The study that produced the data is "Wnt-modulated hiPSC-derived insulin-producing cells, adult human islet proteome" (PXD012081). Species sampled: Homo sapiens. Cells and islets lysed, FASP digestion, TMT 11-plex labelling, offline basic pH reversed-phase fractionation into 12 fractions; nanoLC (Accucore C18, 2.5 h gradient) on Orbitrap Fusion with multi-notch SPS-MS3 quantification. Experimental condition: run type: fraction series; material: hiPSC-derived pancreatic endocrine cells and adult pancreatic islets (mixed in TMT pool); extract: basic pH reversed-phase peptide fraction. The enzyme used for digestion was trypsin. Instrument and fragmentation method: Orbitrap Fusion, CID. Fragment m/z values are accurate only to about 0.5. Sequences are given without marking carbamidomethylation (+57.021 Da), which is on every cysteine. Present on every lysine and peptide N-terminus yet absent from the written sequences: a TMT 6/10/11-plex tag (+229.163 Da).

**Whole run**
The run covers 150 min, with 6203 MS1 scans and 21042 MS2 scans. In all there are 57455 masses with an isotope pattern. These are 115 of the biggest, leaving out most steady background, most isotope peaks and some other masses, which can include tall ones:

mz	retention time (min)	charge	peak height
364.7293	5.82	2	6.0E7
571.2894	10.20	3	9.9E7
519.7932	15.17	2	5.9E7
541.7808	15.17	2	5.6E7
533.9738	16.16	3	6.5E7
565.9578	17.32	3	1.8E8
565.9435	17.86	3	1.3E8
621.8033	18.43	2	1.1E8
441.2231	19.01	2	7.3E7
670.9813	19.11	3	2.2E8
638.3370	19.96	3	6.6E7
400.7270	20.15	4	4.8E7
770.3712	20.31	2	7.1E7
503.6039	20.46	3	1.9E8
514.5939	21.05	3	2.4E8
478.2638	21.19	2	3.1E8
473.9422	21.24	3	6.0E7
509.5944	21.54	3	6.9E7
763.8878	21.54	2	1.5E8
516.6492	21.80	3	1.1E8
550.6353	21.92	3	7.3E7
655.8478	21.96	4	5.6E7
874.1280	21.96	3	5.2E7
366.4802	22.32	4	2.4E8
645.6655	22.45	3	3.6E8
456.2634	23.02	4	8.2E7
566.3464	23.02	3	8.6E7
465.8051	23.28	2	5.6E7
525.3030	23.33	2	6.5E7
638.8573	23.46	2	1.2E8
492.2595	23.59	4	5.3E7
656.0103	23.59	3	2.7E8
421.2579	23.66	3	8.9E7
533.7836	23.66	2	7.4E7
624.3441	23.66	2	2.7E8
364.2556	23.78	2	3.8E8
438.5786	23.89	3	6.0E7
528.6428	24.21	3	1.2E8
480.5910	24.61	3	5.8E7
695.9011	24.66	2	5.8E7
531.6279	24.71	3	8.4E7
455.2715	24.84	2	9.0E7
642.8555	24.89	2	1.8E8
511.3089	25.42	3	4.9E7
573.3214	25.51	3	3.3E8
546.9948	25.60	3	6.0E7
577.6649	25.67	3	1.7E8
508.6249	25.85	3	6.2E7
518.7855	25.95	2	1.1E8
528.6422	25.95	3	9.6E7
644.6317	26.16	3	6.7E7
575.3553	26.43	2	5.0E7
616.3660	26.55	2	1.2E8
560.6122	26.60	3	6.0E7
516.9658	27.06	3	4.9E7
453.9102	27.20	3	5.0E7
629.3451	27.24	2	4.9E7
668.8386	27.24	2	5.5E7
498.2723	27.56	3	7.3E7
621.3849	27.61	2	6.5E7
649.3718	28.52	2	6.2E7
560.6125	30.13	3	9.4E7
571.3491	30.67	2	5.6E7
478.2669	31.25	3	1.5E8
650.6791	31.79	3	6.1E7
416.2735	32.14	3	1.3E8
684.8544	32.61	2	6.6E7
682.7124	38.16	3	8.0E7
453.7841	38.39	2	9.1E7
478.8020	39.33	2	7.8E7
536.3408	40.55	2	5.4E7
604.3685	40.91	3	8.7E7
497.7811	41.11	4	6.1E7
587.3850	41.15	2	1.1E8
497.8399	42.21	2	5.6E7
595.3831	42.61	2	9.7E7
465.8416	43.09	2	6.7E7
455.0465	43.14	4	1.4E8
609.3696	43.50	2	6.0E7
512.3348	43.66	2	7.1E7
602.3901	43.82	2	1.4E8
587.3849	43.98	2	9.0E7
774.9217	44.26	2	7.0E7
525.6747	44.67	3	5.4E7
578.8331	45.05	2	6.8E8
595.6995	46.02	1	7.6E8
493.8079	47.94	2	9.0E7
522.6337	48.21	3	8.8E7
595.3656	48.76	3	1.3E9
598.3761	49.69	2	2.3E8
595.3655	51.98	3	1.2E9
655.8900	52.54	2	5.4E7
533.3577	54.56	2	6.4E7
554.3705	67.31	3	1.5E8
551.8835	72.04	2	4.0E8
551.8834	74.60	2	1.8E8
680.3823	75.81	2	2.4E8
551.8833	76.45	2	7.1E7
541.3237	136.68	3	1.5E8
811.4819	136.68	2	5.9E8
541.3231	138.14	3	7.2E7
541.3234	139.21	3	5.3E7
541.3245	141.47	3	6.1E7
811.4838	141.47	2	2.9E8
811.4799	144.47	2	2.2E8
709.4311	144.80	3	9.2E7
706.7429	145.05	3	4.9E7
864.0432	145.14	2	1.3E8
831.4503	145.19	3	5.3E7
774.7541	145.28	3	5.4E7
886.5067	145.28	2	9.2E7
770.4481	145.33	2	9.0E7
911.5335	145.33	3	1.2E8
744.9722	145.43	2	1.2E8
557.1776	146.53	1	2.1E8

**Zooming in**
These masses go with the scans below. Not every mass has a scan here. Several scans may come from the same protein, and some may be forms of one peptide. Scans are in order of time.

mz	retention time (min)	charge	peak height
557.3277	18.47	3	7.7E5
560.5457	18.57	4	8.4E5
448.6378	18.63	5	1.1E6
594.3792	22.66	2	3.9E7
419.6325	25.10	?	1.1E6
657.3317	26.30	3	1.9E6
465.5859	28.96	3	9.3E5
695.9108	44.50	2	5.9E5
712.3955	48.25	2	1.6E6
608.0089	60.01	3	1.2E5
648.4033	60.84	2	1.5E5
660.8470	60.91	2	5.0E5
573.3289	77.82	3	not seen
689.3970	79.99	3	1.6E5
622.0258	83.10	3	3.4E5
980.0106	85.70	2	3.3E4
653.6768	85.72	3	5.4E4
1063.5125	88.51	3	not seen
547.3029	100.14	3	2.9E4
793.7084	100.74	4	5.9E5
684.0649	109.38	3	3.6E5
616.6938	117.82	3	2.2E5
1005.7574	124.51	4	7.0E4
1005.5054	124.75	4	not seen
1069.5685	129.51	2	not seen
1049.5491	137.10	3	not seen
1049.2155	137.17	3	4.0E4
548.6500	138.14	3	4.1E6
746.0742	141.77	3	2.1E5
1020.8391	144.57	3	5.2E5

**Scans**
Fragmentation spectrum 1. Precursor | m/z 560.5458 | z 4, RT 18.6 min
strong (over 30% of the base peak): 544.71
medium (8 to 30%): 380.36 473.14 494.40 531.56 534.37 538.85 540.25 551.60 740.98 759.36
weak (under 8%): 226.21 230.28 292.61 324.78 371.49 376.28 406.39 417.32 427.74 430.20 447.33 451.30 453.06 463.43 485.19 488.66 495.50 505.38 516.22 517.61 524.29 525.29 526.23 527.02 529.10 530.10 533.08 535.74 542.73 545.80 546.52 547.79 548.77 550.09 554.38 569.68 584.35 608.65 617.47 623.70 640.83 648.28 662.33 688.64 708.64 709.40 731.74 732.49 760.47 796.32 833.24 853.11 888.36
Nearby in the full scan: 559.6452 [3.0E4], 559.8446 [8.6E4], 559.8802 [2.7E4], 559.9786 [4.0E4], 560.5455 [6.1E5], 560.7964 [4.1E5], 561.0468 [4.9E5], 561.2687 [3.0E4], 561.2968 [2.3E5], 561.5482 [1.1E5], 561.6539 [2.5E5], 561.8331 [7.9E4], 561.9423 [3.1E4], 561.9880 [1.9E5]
Top hit: RM[+15.9949]DERPIHAEPQYPVR
Confidence in the match: secure, 99%
Protein: Cadherin-2 (CDH2, P19022)
Fragment ions: {"b3++": 324.78, "y6++ or b4-H2O++": 380.36, "b10+++": 494.40, "y13+++": 531.56, "y4": 534.37, "y9-NH3++ or y9-H2O++": 540.25, "y9++": 548.77, "b8++": 640.83, "b3": 648.28, "y5": 662.33, "b10++": 740.98, "y6": 759.36, "y6 isotope": 760.47}

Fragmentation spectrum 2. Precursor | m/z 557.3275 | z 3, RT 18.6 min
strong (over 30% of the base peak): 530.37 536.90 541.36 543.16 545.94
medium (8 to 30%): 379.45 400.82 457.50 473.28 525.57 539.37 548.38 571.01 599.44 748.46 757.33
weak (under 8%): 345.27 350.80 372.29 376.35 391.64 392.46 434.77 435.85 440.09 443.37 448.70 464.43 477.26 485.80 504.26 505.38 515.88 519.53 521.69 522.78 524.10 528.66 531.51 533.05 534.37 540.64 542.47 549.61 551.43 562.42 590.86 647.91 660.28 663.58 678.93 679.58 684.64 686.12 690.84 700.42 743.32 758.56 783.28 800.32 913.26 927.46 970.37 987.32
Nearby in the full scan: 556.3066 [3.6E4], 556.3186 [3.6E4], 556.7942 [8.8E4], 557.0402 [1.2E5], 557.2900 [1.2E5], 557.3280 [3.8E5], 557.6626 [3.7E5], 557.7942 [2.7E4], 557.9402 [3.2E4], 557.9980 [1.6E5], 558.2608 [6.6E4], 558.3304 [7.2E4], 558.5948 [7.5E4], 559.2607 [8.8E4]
Top hit: DQNIVGNARPK
Confidence in the match: outside chance, 35%
Protein: PHD finger protein 20 (PHF20, Q9BVI0), if the peptide is right
Fragment ions: {"b1": 345.27, "y1": 376.35, "y2 or b2": 473.28, "b9++ or y9++": 599.44}

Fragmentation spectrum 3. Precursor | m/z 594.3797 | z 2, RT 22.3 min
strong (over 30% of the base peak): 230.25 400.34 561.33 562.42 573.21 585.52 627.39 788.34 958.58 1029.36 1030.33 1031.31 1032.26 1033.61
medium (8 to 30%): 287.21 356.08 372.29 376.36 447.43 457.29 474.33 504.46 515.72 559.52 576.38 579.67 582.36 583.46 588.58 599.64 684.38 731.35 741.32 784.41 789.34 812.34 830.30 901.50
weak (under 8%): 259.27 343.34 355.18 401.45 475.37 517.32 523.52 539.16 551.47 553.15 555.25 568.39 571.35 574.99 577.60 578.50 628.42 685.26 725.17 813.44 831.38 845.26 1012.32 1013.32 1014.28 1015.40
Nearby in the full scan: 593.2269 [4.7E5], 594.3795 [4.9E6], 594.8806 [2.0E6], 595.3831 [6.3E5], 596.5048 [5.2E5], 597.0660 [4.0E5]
Top hit: GILNGQK
Confidence in the match: uncertain, 60%
Fragment ions: {"a1": 259.27, "b1": 287.21, "a2": 372.29, "y1": 376.36, "b2": 400.34, "b2 isotope": 401.45, "y2": 504.46, "y3": 561.33, "parent-H2O++": 585.52, "b4": 627.39, "b4 isotope": 628.42, "b5": 684.38, "b5 isotope": 685.26, "y5": 788.34, "y5 isotope": 789.34, "b6": 812.34, "b6 isotope": 813.44, "y6": 901.50}

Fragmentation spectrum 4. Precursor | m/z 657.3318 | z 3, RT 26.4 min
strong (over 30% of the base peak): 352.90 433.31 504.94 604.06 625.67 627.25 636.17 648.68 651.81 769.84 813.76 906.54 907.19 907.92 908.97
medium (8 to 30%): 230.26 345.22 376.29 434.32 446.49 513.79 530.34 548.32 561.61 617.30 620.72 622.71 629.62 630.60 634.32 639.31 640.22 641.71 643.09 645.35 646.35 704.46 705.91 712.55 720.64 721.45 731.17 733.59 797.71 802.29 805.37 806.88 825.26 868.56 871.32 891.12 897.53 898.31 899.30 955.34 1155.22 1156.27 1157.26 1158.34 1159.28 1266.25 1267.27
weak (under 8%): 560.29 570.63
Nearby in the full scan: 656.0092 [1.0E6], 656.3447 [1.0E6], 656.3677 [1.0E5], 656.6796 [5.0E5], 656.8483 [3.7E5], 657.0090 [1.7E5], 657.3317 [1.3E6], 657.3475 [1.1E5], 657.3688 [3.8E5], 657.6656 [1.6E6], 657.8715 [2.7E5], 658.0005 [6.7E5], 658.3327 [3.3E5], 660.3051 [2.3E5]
Top hit: DSQGNCFIDRDGK
Confidence in the match: secure, 99%
Protein: BTB/POZ domain-containing protein KCTD21 (KCTD21, Q4G0X4)
Fragment ions: {"b1": 345.22, "y4++": 352.90, "y1": 376.29, "y2": 433.31, "y2 isotope": 434.32, "b6++": 446.49, "y11+++": 513.79, "y3-H2O": 530.34, "y3": 548.32, "b3": 560.29, "b4": 617.30, "y8++": 620.72, "y4": 704.46, "y10++": 705.91, "b5": 731.17, "y11++ or b11++": 769.84, "b12++": 797.71, "y12++": 813.76}

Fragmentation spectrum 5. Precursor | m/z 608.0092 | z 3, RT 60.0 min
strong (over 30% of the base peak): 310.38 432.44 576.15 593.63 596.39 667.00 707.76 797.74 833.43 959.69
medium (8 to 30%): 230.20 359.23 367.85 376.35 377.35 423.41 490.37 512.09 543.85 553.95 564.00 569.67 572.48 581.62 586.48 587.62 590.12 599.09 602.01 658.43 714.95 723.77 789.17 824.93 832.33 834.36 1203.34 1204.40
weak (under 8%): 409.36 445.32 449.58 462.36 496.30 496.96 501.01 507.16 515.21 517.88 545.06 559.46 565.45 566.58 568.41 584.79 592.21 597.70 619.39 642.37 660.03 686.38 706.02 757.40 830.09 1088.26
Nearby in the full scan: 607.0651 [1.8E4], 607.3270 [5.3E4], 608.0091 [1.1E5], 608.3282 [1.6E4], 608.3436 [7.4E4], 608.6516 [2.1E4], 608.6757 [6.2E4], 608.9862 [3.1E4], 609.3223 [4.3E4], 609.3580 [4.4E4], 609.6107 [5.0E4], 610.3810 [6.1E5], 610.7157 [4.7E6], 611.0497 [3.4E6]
Top hit: FLPAVSDEN[+0.9840]SKR
Confidence in the match: secure, 99%
Protein: 28S rRNA (cytosine(4447)-C(5))-methyltransferase (NOP2, P46087)
Fragment ions: {"y3++": 310.38, "y4++": 367.85, "y5++": 432.44, "a2": 462.36, "b2": 490.37, "a3": 559.46, "b9-H2O++": 593.63, "y3": 619.39, "b4": 658.43, "y10++": 667.00, "y11++": 723.77, "b5": 757.40, "b11++": 824.93, "b7": 959.69}

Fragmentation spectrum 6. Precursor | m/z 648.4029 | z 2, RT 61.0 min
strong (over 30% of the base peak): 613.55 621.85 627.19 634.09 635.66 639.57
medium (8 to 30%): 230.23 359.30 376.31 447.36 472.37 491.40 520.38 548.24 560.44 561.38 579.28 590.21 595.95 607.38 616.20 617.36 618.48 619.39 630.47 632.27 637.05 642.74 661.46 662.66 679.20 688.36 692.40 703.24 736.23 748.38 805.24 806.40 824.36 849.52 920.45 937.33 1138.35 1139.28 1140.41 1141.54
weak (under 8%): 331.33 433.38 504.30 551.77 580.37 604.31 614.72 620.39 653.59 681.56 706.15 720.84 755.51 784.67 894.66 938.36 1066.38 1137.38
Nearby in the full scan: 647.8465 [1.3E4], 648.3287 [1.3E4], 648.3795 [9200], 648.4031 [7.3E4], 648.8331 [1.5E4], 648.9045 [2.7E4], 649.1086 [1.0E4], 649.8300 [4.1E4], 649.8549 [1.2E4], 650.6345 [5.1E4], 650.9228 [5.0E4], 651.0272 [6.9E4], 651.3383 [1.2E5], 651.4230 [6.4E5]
Top hit: EIYTLAK
Confidence in the match: secure, 99%
Protein: tRNA:m(4)X modification enzyme TRM13 homolog (TRMT13, Q9NUP7)
Fragment ions: {"b1": 359.30, "y1": 376.31, "y2": 447.36, "b2": 472.37, "y3": 560.44, "a3": 607.38, "b3-H2O": 617.36, "b3": 635.66, "parent-H2O++": 639.57, "y4": 661.46, "b4": 736.23, "y5": 824.36, "b5": 849.52, "b6": 920.45}

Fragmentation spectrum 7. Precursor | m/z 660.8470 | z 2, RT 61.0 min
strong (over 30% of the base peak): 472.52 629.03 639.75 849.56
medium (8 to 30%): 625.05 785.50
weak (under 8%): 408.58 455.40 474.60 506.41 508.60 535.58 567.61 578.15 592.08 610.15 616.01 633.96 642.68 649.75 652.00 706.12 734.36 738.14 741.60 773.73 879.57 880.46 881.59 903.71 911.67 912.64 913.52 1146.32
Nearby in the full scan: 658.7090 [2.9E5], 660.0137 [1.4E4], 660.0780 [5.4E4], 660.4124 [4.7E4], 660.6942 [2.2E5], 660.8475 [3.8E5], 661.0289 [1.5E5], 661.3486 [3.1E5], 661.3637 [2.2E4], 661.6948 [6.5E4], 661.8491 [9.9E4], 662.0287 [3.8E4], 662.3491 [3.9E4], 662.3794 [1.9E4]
Top hit: MLM[+15.9949]LDPAER
Confidence in the match: favoured, 70%
Other candidates: M[+15.9949]LMLDPAER [outside chance, 20%]
Protein: Isoform 2 of Peripheral plasma membrane protein CASK (CASK, O14936-2) (or a close relative)
Fragment ions (best match): {"y4": 472.52, "parent-H2O++": 652.00, "b5": 849.56}

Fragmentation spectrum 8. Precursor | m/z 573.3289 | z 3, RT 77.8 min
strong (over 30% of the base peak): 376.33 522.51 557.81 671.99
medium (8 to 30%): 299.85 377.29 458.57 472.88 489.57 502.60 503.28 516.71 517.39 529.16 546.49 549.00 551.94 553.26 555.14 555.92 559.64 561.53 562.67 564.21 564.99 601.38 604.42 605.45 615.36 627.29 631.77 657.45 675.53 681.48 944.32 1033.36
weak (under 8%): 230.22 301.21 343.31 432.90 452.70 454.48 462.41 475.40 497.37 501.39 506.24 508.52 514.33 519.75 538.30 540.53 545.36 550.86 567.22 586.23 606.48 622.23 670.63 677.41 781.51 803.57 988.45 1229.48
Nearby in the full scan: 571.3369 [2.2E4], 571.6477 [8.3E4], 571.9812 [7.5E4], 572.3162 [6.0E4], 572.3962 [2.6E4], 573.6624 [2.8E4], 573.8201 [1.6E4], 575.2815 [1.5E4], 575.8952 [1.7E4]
Top hit: EGLGASEAVADIK
Confidence in the match: secure, 99%
Protein: Nitric oxide-associated protein 1 (NOA1, Q8NC60)
Fragment ions: {"y1": 376.33, "y1 isotope": 377.29, "b8++": 472.88, "y2": 489.57, "a3": 501.39, "b9++": 522.51, "b10-H2O++": 549.00, "b10++": 557.81, "y3": 604.42, "y3 isotope": 605.45, "b11++": 615.36, "b5": 657.45, "b12++": 671.99, "y4": 675.53, "b11": 1229.48}

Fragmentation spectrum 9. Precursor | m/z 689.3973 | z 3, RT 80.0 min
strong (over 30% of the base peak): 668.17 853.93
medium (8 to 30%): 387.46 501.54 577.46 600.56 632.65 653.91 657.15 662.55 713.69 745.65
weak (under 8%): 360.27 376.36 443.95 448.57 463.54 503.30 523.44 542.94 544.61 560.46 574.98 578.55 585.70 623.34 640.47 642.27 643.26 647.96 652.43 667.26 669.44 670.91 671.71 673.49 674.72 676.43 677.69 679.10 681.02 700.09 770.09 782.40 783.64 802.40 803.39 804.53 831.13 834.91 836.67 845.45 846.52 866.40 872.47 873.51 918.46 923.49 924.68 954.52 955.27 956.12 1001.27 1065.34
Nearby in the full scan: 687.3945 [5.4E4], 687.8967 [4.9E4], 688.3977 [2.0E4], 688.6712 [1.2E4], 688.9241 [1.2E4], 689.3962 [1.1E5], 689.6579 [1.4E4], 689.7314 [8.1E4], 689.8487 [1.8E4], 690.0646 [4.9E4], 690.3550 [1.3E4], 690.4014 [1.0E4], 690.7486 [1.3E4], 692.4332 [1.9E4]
Top hit: KADLDM[+15.9949]DLLNSK
Confidence in the match: secure, 99%
Protein: Chromodomain-helicase-DNA-binding protein 8 (CHD8, Q9HCK8)
Fragment ions: {"y1": 376.36, "b3++": 387.46, "b5++": 501.54, "y3": 577.46, "y3 isotope": 578.55, "b7++": 632.65, "b9++ or a3": 745.65}

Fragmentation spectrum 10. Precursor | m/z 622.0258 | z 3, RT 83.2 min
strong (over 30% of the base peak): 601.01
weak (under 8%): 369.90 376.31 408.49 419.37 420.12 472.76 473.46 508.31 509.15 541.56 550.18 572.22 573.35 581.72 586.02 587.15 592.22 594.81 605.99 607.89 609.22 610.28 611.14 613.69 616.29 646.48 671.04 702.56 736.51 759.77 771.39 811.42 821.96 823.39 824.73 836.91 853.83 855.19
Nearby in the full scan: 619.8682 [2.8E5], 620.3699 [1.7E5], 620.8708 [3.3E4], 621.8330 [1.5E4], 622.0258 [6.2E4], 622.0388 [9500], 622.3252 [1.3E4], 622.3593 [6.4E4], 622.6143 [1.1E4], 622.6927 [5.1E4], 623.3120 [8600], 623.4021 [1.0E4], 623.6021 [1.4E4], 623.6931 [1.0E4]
Top hit: VKEEAM[+15.9949]EILTAR
Confidence in the match: probable, 90%
Protein: SPATS2-like protein (SPATS2L, Q9NUQ6)
Fragment ions: {"b4++": 472.76, "parent-H2O+++": 616.29}

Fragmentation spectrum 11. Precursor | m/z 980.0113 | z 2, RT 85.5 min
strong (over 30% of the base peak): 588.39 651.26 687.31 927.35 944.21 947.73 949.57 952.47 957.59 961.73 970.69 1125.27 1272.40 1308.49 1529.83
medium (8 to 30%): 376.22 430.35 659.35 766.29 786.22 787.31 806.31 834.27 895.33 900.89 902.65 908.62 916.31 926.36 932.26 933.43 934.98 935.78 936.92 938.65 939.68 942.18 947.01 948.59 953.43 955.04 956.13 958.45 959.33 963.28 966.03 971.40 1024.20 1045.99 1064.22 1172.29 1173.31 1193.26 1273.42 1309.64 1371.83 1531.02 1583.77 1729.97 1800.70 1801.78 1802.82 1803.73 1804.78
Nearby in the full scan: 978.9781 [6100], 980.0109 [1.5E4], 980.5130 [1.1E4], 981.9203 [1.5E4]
Top hit: AEGTVFTEEDFQK
Confidence in the match: secure, 99%
Protein: Active regulator of SIRT1 (RPS19BP1, Q86WX3)
Fragment ions: {"y1": 376.22, "b2": 430.35, "b4": 588.39, "y3": 651.26, "a5": 659.35, "b5": 687.31, "y4": 766.29, "b6": 834.27, "y5": 895.33, "parent-H2O++": 970.69, "y6": 1024.20, "y7": 1125.27, "y8": 1272.40, "y8 isotope": 1273.42, "b10": 1308.49, "b10 isotope": 1309.64, "y9": 1371.83, "y11": 1529.83, "y11 isotope": 1531.02, "b12": 1583.77}

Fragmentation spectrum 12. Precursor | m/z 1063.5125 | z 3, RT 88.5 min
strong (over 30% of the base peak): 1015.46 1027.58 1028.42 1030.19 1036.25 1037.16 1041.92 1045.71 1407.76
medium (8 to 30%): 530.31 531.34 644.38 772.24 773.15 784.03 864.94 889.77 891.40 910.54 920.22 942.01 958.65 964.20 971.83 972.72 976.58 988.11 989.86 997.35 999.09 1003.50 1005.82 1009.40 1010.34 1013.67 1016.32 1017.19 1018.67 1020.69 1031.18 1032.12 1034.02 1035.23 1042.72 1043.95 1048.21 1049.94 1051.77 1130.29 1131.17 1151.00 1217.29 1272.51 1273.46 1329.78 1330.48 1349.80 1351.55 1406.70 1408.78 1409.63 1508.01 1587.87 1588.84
Top hit: TAELQ[+0.9840]QDDAAGAADGHGSSCQMLLNQLR at M+1
Confidence in the match: uncertain, 45%
Other candidates: TAELQQ[+0.9840]DDAAGAADGHGSSCQMLLNQLR at M+1 [outside chance, 20%]; TAELQQDDAAGAADGHGSSCQMLLNQLR at M+2 [outside chance, 5%]
Protein: Ubiquitin carboxyl-terminal hydrolase 28 (USP28, Q96RU2), if the peptide is right
Fragment ions (best match): {"y4": 530.31, "b3": 531.34, "b4": 644.38, "y13++": 772.24, "b16++": 891.40, "y8": 1015.46, "b21++": 1151.00, "y24++": 1272.51, "b10": 1273.46, "b24++": 1329.78, "b11": 1330.48, "y12": 1406.70}

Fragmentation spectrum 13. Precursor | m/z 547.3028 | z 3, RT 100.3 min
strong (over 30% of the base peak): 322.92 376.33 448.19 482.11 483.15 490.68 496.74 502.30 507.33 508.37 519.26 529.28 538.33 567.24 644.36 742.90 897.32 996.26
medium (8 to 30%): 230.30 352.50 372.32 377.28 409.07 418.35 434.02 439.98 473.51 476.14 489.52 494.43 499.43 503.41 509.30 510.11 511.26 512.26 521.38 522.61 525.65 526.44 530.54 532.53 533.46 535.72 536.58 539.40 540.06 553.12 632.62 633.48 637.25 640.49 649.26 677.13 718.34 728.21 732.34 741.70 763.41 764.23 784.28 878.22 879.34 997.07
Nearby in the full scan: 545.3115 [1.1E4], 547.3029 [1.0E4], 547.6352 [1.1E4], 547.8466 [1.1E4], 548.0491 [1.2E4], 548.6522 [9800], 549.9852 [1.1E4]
Top hit: YDEFLVHMK
Confidence in the match: secure, 99%
Protein: G patch domain-containing protein 1 (GPATCH1, Q9BRR8)
Fragment ions: {"y3++": 322.92, "y4++": 372.32, "y1": 376.33, "y1 isotope": 377.28, "y6++": 502.30, "y2": 507.33, "y2 isotope": 508.37, "b7++ or y7++": 567.24, "b3": 637.25, "y3": 644.36, "b4": 784.28, "b5": 897.32}

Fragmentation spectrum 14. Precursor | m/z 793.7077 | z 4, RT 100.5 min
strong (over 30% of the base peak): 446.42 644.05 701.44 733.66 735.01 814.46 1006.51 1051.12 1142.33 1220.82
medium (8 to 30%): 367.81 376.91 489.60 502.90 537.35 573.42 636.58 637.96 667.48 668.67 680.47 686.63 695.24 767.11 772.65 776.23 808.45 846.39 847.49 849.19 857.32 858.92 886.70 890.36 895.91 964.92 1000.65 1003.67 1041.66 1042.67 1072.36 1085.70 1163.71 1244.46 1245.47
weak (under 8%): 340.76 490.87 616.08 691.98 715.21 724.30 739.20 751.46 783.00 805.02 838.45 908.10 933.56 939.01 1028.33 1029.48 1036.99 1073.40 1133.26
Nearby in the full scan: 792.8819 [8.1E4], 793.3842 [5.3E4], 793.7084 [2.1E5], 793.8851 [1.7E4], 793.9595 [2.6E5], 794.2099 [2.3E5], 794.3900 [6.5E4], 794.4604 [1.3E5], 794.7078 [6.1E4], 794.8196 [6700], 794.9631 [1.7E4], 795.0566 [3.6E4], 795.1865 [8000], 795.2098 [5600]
Top hit: SKTDLPEEKPDATPQNPFLK
Confidence in the match: secure, 99%
Protein: SH3 and PX domain-containing protein 2B (SH3PXD2B, A1X283)
Fragment ions: {"y2": 489.60, "y3": 636.58, "y4": 733.66, "b17+++": 846.39, "y5": 847.49, "b9++": 858.92, "b11++": 964.92, "b5": 1003.67, "y14++": 1036.99, "b13-H2O++": 1041.66}

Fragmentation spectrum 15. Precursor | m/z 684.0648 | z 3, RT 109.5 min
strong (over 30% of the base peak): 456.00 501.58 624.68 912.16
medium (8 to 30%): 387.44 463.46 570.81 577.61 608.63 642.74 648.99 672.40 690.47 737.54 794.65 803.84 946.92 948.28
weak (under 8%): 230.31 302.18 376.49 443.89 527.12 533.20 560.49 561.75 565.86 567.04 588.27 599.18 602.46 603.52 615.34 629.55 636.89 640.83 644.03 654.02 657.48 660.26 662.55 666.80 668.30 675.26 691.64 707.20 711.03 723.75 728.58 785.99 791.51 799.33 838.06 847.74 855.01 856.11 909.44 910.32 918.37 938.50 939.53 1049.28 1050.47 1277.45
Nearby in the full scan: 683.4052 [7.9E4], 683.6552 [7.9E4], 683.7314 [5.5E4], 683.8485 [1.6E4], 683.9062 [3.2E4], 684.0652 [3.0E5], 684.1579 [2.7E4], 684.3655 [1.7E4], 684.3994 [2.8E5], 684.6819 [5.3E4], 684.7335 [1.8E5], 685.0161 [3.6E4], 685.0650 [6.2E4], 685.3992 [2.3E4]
Compared with scan 9, the neutral mass is about 16.00 Da lighter. The peaks in common include that scan's b3++, b5++, y1 and y3. Moved by the same mass, divided by the ion's charge: scan 9's b7++ to 624.68.
Top hit: KADLDMDLLNSK
Confidence in the match: secure, 99%
Protein: Chromodomain-helicase-DNA-binding protein 8 (CHD8, Q9HCK8)
Fragment ions: {"y1": 376.49, "b3++": 387.44, "y2": 463.46, "b5++": 501.58, "y3-NH3": 560.49, "b6++": 567.04, "y3": 577.61, "b7++": 624.68, "y4": 690.47, "y4 isotope": 691.64, "b9++": 737.54, "b10++": 794.65, "y5": 803.84, "b11++": 838.06}

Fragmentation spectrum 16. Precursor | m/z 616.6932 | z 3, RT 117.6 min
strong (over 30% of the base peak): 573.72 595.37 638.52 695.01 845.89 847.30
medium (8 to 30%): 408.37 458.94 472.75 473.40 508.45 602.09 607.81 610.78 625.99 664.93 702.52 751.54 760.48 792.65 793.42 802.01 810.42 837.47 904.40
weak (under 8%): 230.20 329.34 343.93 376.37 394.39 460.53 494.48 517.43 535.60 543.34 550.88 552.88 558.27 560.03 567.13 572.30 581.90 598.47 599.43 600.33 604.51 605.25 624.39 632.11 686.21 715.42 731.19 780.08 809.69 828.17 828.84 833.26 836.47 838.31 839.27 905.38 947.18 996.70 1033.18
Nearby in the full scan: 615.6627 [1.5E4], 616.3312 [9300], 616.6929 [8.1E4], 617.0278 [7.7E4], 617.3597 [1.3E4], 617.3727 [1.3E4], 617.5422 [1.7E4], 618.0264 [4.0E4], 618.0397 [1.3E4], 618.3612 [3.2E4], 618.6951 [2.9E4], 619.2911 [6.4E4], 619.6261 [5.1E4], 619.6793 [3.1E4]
Top hit: VKEEAMEILTAR
Confidence in the match: secure, 99%
Protein: SPATS2-like protein (SPATS2L, Q9NUQ6)
Fragment ions: {"b3++ or y7-H2O++": 408.37, "y4": 460.53, "b4++": 472.75, "b5++ or y9-H2O++": 508.45, "y9++": 517.43, "b6++ or y5": 573.72, "y10++": 581.90, "parent-H2O+++": 610.78, "b7++": 638.52, "b8++": 695.01, "y6": 702.52, "b9++ or y11-H2O++": 751.54, "y11++": 760.48, "b10-H2O++ or b10-NH3++": 793.42, "b10++": 802.01, "b11++": 837.47, "y8": 904.40, "y8 isotope": 905.38}

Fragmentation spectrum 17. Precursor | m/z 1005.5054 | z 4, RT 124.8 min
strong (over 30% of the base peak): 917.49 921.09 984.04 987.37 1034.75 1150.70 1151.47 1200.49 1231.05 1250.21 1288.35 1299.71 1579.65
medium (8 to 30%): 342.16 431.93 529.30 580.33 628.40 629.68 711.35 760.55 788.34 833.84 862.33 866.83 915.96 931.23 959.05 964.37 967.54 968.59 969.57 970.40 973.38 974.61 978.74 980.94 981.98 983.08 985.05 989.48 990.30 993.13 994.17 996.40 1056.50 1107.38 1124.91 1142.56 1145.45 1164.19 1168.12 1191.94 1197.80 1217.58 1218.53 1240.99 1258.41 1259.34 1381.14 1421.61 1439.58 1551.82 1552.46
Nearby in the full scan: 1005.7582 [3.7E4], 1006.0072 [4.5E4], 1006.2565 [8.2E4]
Top hit: VTVVCEPEDYVVVSTEMQSSESKDTSLETRR
Confidence in the match: secure, 99%
Protein: Bifunctional purine biosynthesis protein ATIC (ATIC, P31939)
Fragment ions: {"y7++ or y3": 431.93, "b3": 529.30, "b4": 628.40, "y10++ or b10++": 711.35, "b5": 788.34, "y20+++": 833.84, "y7": 862.33, "b6": 917.49, "y22+++": 921.09, "y25+++": 1034.75, "y17++": 1107.38, "y18++": 1151.47, "y19++": 1200.49, "y30+++": 1231.05, "y20++": 1250.21, "b9": 1258.41, "b9 isotope": 1259.34, "y21++ or b21++": 1299.71, "y22++": 1381.14, "y10 or b10": 1421.61, "y25++": 1551.82, "b24++": 1579.65}

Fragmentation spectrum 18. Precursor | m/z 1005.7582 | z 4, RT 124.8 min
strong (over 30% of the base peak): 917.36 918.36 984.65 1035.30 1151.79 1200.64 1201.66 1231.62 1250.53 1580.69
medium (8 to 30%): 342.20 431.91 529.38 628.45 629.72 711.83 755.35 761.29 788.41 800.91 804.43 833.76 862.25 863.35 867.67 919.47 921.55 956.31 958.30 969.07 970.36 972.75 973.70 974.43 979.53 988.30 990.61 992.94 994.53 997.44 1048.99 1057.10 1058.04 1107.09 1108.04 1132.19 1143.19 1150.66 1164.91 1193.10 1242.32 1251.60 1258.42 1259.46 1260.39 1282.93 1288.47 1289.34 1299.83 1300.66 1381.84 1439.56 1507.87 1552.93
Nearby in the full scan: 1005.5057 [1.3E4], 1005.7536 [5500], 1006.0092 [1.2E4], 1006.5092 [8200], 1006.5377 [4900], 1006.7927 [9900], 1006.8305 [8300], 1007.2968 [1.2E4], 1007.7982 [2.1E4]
Top hit: VTVVCEPEDYVVVSTEMQSSESKDTSLETRR at M+1
Confidence in the match: favoured, 80%
Other candidates: VTVVCEPEDYVVVSTEMQ[+0.9840]SSESKDTSLETRR [outside chance, 5%]
Protein: Bifunctional purine biosynthesis protein ATIC (ATIC, P31939)
Fragment ions (best match): {"y7++ or y3": 431.91, "b3": 529.38, "b4": 628.45, "y6": 761.29, "b5": 788.41, "y19+++": 800.91, "y20+++": 833.76, "y7": 862.25, "b6": 917.36, "y15++": 992.94, "y16++": 1057.10, "y19++": 1200.64, "y20++": 1250.53, "b9": 1258.42, "b9 isotope": 1259.46, "y21++ or b21++": 1299.83}

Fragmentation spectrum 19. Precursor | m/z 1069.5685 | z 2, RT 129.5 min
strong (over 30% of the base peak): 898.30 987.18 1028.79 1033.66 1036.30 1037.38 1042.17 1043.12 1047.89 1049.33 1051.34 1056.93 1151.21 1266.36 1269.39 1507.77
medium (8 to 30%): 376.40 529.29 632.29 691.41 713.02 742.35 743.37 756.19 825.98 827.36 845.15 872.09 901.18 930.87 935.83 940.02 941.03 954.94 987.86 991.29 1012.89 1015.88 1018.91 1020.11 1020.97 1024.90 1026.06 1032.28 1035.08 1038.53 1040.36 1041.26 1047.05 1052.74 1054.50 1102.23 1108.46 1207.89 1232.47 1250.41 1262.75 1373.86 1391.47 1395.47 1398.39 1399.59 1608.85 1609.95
Top hit: ALDTLEDDMTISVEK
Confidence in the match: probable, 90%
Protein: Squalene synthase (FDFT1, P37268)
Fragment ions: {"b3": 529.29, "b6": 872.09, "b7": 987.18, "y7": 1036.30, "b8": 1102.23, "y8": 1151.21, "y9": 1266.36, "y10": 1395.47}

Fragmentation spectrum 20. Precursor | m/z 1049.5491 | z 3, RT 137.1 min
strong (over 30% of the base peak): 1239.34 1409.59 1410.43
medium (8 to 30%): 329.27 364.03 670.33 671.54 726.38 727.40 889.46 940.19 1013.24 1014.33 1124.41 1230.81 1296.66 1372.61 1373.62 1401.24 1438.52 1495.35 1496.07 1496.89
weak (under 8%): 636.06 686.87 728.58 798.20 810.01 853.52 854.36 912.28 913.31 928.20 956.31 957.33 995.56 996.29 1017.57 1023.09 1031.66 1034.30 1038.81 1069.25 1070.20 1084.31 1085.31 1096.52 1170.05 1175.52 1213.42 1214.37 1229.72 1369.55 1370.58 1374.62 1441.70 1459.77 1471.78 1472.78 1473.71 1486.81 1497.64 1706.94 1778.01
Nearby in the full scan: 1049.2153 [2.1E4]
Top hit: VPEDQTGLSGGVASFVCQ[+0.9840]ATGEPKPR
Confidence in the match: outside chance, 30%
Other candidates: VPEDQTGLSGGVASFVCQATGEPKPR at M+1 [outside chance, 20%]; VPEDQ[+0.9840]TGLSGGVASFVCQATGEPKPR [outside chance, 20%]
Protein: Receptor-type tyrosine-protein phosphatase F (PTPRF, P10586), if the peptide is right
Fragment ions (best match): {"b1": 329.27, "y4++": 364.03, "b4": 670.33, "y4": 726.38, "b5": 798.20, "y13++": 854.36, "y14++": 889.46, "y25+++": 940.19, "b7": 956.31, "y7-H2O": 995.56, "b18-H2O++": 1023.09, "y19++": 1096.52, "y20++": 1124.41, "y21++": 1175.52, "y22++": 1239.34, "y23++": 1296.66, "b12": 1369.55, "b12 isotope": 1370.58, "y10": 1373.62, "y10 isotope": 1374.62, "y25++": 1409.59, "b24++": 1438.52, "y11": 1472.78, "y11 isotope": 1473.71, "b25++": 1486.81, "y13": 1706.94}

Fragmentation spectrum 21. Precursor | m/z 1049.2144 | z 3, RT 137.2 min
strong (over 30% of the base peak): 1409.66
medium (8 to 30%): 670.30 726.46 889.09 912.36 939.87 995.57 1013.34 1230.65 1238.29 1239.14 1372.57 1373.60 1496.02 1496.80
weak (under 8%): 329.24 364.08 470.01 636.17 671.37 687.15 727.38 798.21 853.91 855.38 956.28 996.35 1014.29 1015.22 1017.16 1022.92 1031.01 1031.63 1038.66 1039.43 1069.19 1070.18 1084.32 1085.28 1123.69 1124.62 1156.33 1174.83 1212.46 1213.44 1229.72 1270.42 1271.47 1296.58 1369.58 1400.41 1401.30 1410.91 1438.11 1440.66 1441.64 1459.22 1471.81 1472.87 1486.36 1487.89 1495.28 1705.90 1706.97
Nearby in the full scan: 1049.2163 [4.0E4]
Top hit: VPEDQTGLSGGVASFVCQATGEPKPR
Confidence in the match: secure, 99%
Protein: Receptor-type tyrosine-protein phosphatase F (PTPRF, P10586)
Fragment ions: {"b1": 329.24, "b4": 670.30, "b4 isotope": 671.37, "y4": 726.46, "y4 isotope": 727.38, "b5": 798.21, "y5": 855.38, "y14++": 889.09, "y6": 912.36, "y25+++": 939.87, "b7": 956.28, "y17++ or y7-H2O": 995.57, "y7": 1013.34, "y7 isotope": 1014.29, "b18++": 1031.63, "y21++": 1174.83, "y9": 1212.46, "b10": 1213.44, "y22++": 1239.14, "b11": 1270.42, "b11 isotope": 1271.47, "b12": 1369.58, "y10": 1372.57, "y10 isotope": 1373.60, "y25++": 1409.66, "b13": 1440.66, "b13 isotope": 1441.64, "y11": 1471.81, "y11 isotope": 1472.87, "b25++": 1486.36, "y13": 1705.90, "y13 isotope": 1706.97}

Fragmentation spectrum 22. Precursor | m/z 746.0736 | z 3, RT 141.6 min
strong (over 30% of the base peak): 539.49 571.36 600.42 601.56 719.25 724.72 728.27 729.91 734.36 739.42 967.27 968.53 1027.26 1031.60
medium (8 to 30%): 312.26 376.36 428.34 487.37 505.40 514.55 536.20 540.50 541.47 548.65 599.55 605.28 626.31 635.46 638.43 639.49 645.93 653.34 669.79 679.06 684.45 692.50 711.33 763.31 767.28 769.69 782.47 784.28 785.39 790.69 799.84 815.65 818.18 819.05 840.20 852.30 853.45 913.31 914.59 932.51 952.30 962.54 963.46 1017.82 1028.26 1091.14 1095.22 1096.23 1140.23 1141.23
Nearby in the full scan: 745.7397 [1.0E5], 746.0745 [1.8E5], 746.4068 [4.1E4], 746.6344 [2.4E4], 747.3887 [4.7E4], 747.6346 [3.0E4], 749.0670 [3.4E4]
Top hit: AWIPSEN[+0.9840]IQDITVNIHR
Confidence in the match: uncertain, 40%
Other candidates: AWIPSENIQ[+0.9840]DITVNIHR [outside chance, 10%]; AWIPSENIQDITVNIHR at M+1 [outside chance, 5%]
Protein: Zinc finger MYND domain-containing protein 11 (ZMYND11, Q15326), if the peptide is right
Fragment ions (best match): {"b8++": 571.36, "b3": 600.42, "b3 isotope": 601.56, "b9-H2O++": 626.31, "b9++": 635.46, "y6": 739.42, "b5": 784.28, "b5 isotope": 785.39, "b12++": 799.84, "y14++": 819.05, "y7": 852.30, "y7 isotope": 853.45, "b6": 913.31, "y8": 967.27, "y16++": 968.53, "b16++": 1031.60}

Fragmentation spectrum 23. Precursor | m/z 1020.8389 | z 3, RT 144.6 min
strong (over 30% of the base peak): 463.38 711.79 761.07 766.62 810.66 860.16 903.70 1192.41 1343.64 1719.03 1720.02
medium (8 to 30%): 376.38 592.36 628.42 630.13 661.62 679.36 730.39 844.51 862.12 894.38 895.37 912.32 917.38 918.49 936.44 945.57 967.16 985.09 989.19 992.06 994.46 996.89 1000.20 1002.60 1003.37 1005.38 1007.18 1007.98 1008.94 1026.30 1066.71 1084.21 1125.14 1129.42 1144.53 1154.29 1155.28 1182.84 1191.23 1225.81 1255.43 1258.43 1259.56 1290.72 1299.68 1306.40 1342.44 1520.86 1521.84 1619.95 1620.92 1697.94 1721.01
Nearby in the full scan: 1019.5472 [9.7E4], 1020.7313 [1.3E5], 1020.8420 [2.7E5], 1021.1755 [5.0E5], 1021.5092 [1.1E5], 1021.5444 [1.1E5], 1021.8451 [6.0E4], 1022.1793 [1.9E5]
Top hit: VTVVCEPEDYVVVSTEMQSSESK
Confidence in the match: secure, 99%
Protein: Bifunctional purine biosynthesis protein ATIC (ATIC, P31939)
Fragment ions: {"y1": 376.38, "y2": 463.38, "y3": 592.36, "b4": 628.42, "y4": 679.36, "b11++": 761.07, "y5": 766.62, "b12++": 810.66, "b13++": 860.16, "y6": 894.38, "y6 isotope": 895.37, "b14++": 903.70, "b6": 917.38, "b6 isotope": 918.49, "b17++": 1084.21, "b19-H2O++": 1182.84, "y9": 1255.43, "b21-H2O++": 1290.72, "b21++": 1299.68, "b11": 1520.86, "b11 isotope": 1521.84, "b12": 1619.95, "b12 isotope": 1620.92, "b13": 1719.03, "b13 isotope": 1720.02}

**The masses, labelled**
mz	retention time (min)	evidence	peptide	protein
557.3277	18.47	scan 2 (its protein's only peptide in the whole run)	DQNIVGNARPK (only a guess)	PHF20, if the peptide is right (rests on one peptide)
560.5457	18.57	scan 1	RM[+15.9949]DERPIHAEPQYPVR	CDH2
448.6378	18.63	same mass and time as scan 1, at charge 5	RM[+15.9949]DERPIHAEPQYPVR	CDH2
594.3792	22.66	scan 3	GILNGQK (uncertain)	-
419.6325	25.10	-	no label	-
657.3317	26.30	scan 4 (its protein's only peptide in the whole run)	DSQGNCFIDRDGK	KCTD21 (rests on one peptide)
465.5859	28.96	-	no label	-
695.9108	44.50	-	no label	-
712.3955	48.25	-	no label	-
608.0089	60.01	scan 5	FLPAVSDEN[+0.9840]SKR	NOP2
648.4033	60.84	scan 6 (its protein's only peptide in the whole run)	EIYTLAK	TRMT13 (rests on one peptide)
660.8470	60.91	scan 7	MLM[+15.9949]LDPAER (site uncertain)	CASK (or a close relative)
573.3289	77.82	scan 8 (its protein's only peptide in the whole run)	EGLGASEAVADIK	NOA1 (rests on one peptide)
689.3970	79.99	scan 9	KADLDM[+15.9949]DLLNSK	CHD8
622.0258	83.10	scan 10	VKEEAM[+15.9949]EILTAR	SPATS2L
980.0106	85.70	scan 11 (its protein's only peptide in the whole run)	AEGTVFTEEDFQK	RPS19BP1 (rests on one peptide)
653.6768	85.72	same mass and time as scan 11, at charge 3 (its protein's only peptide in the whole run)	AEGTVFTEEDFQK	RPS19BP1 (rests on one peptide)
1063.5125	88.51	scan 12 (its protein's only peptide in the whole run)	TAELQ[+0.9840]QDDAAGAADGHGSSCQMLLNQLR at M+1 (only a guess)	USP28, if the peptide is right (rests on one peptide)
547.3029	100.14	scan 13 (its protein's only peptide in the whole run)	YDEFLVHMK	GPATCH1 (rests on one peptide)
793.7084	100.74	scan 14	SKTDLPEEKPDATPQNPFLK	SH3PXD2B
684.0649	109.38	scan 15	KADLDMDLLNSK	CHD8
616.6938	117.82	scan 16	VKEEAMEILTAR	SPATS2L
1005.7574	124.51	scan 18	VTVVCEPEDYVVVSTEMQSSESKDTSLETRR at M+1 (uncertain)	ATIC
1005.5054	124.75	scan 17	VTVVCEPEDYVVVSTEMQSSESKDTSLETRR	ATIC
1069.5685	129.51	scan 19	ALDTLEDDMTISVEK	FDFT1
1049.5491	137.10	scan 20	VPEDQTGLSGGVASFVCQ[+0.9840]ATGEPKPR (only a guess)	PTPRF, if the peptide is right
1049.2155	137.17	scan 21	VPEDQTGLSGGVASFVCQATGEPKPR	PTPRF
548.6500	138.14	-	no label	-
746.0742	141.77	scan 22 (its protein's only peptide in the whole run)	AWIPSEN[+0.9840]IQDITVNIHR (only a guess)	ZMYND11, if the peptide is right (rests on one peptide)
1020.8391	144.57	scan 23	VTVVCEPEDYVVVSTEMQSSESK	ATIC

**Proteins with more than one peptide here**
- Scans 17, 18 and 23: 2 peptides of Bifunctional purine biosynthesis protein ATIC (ATIC, P31939). These scans cover residues 142-172 of its 592 residues.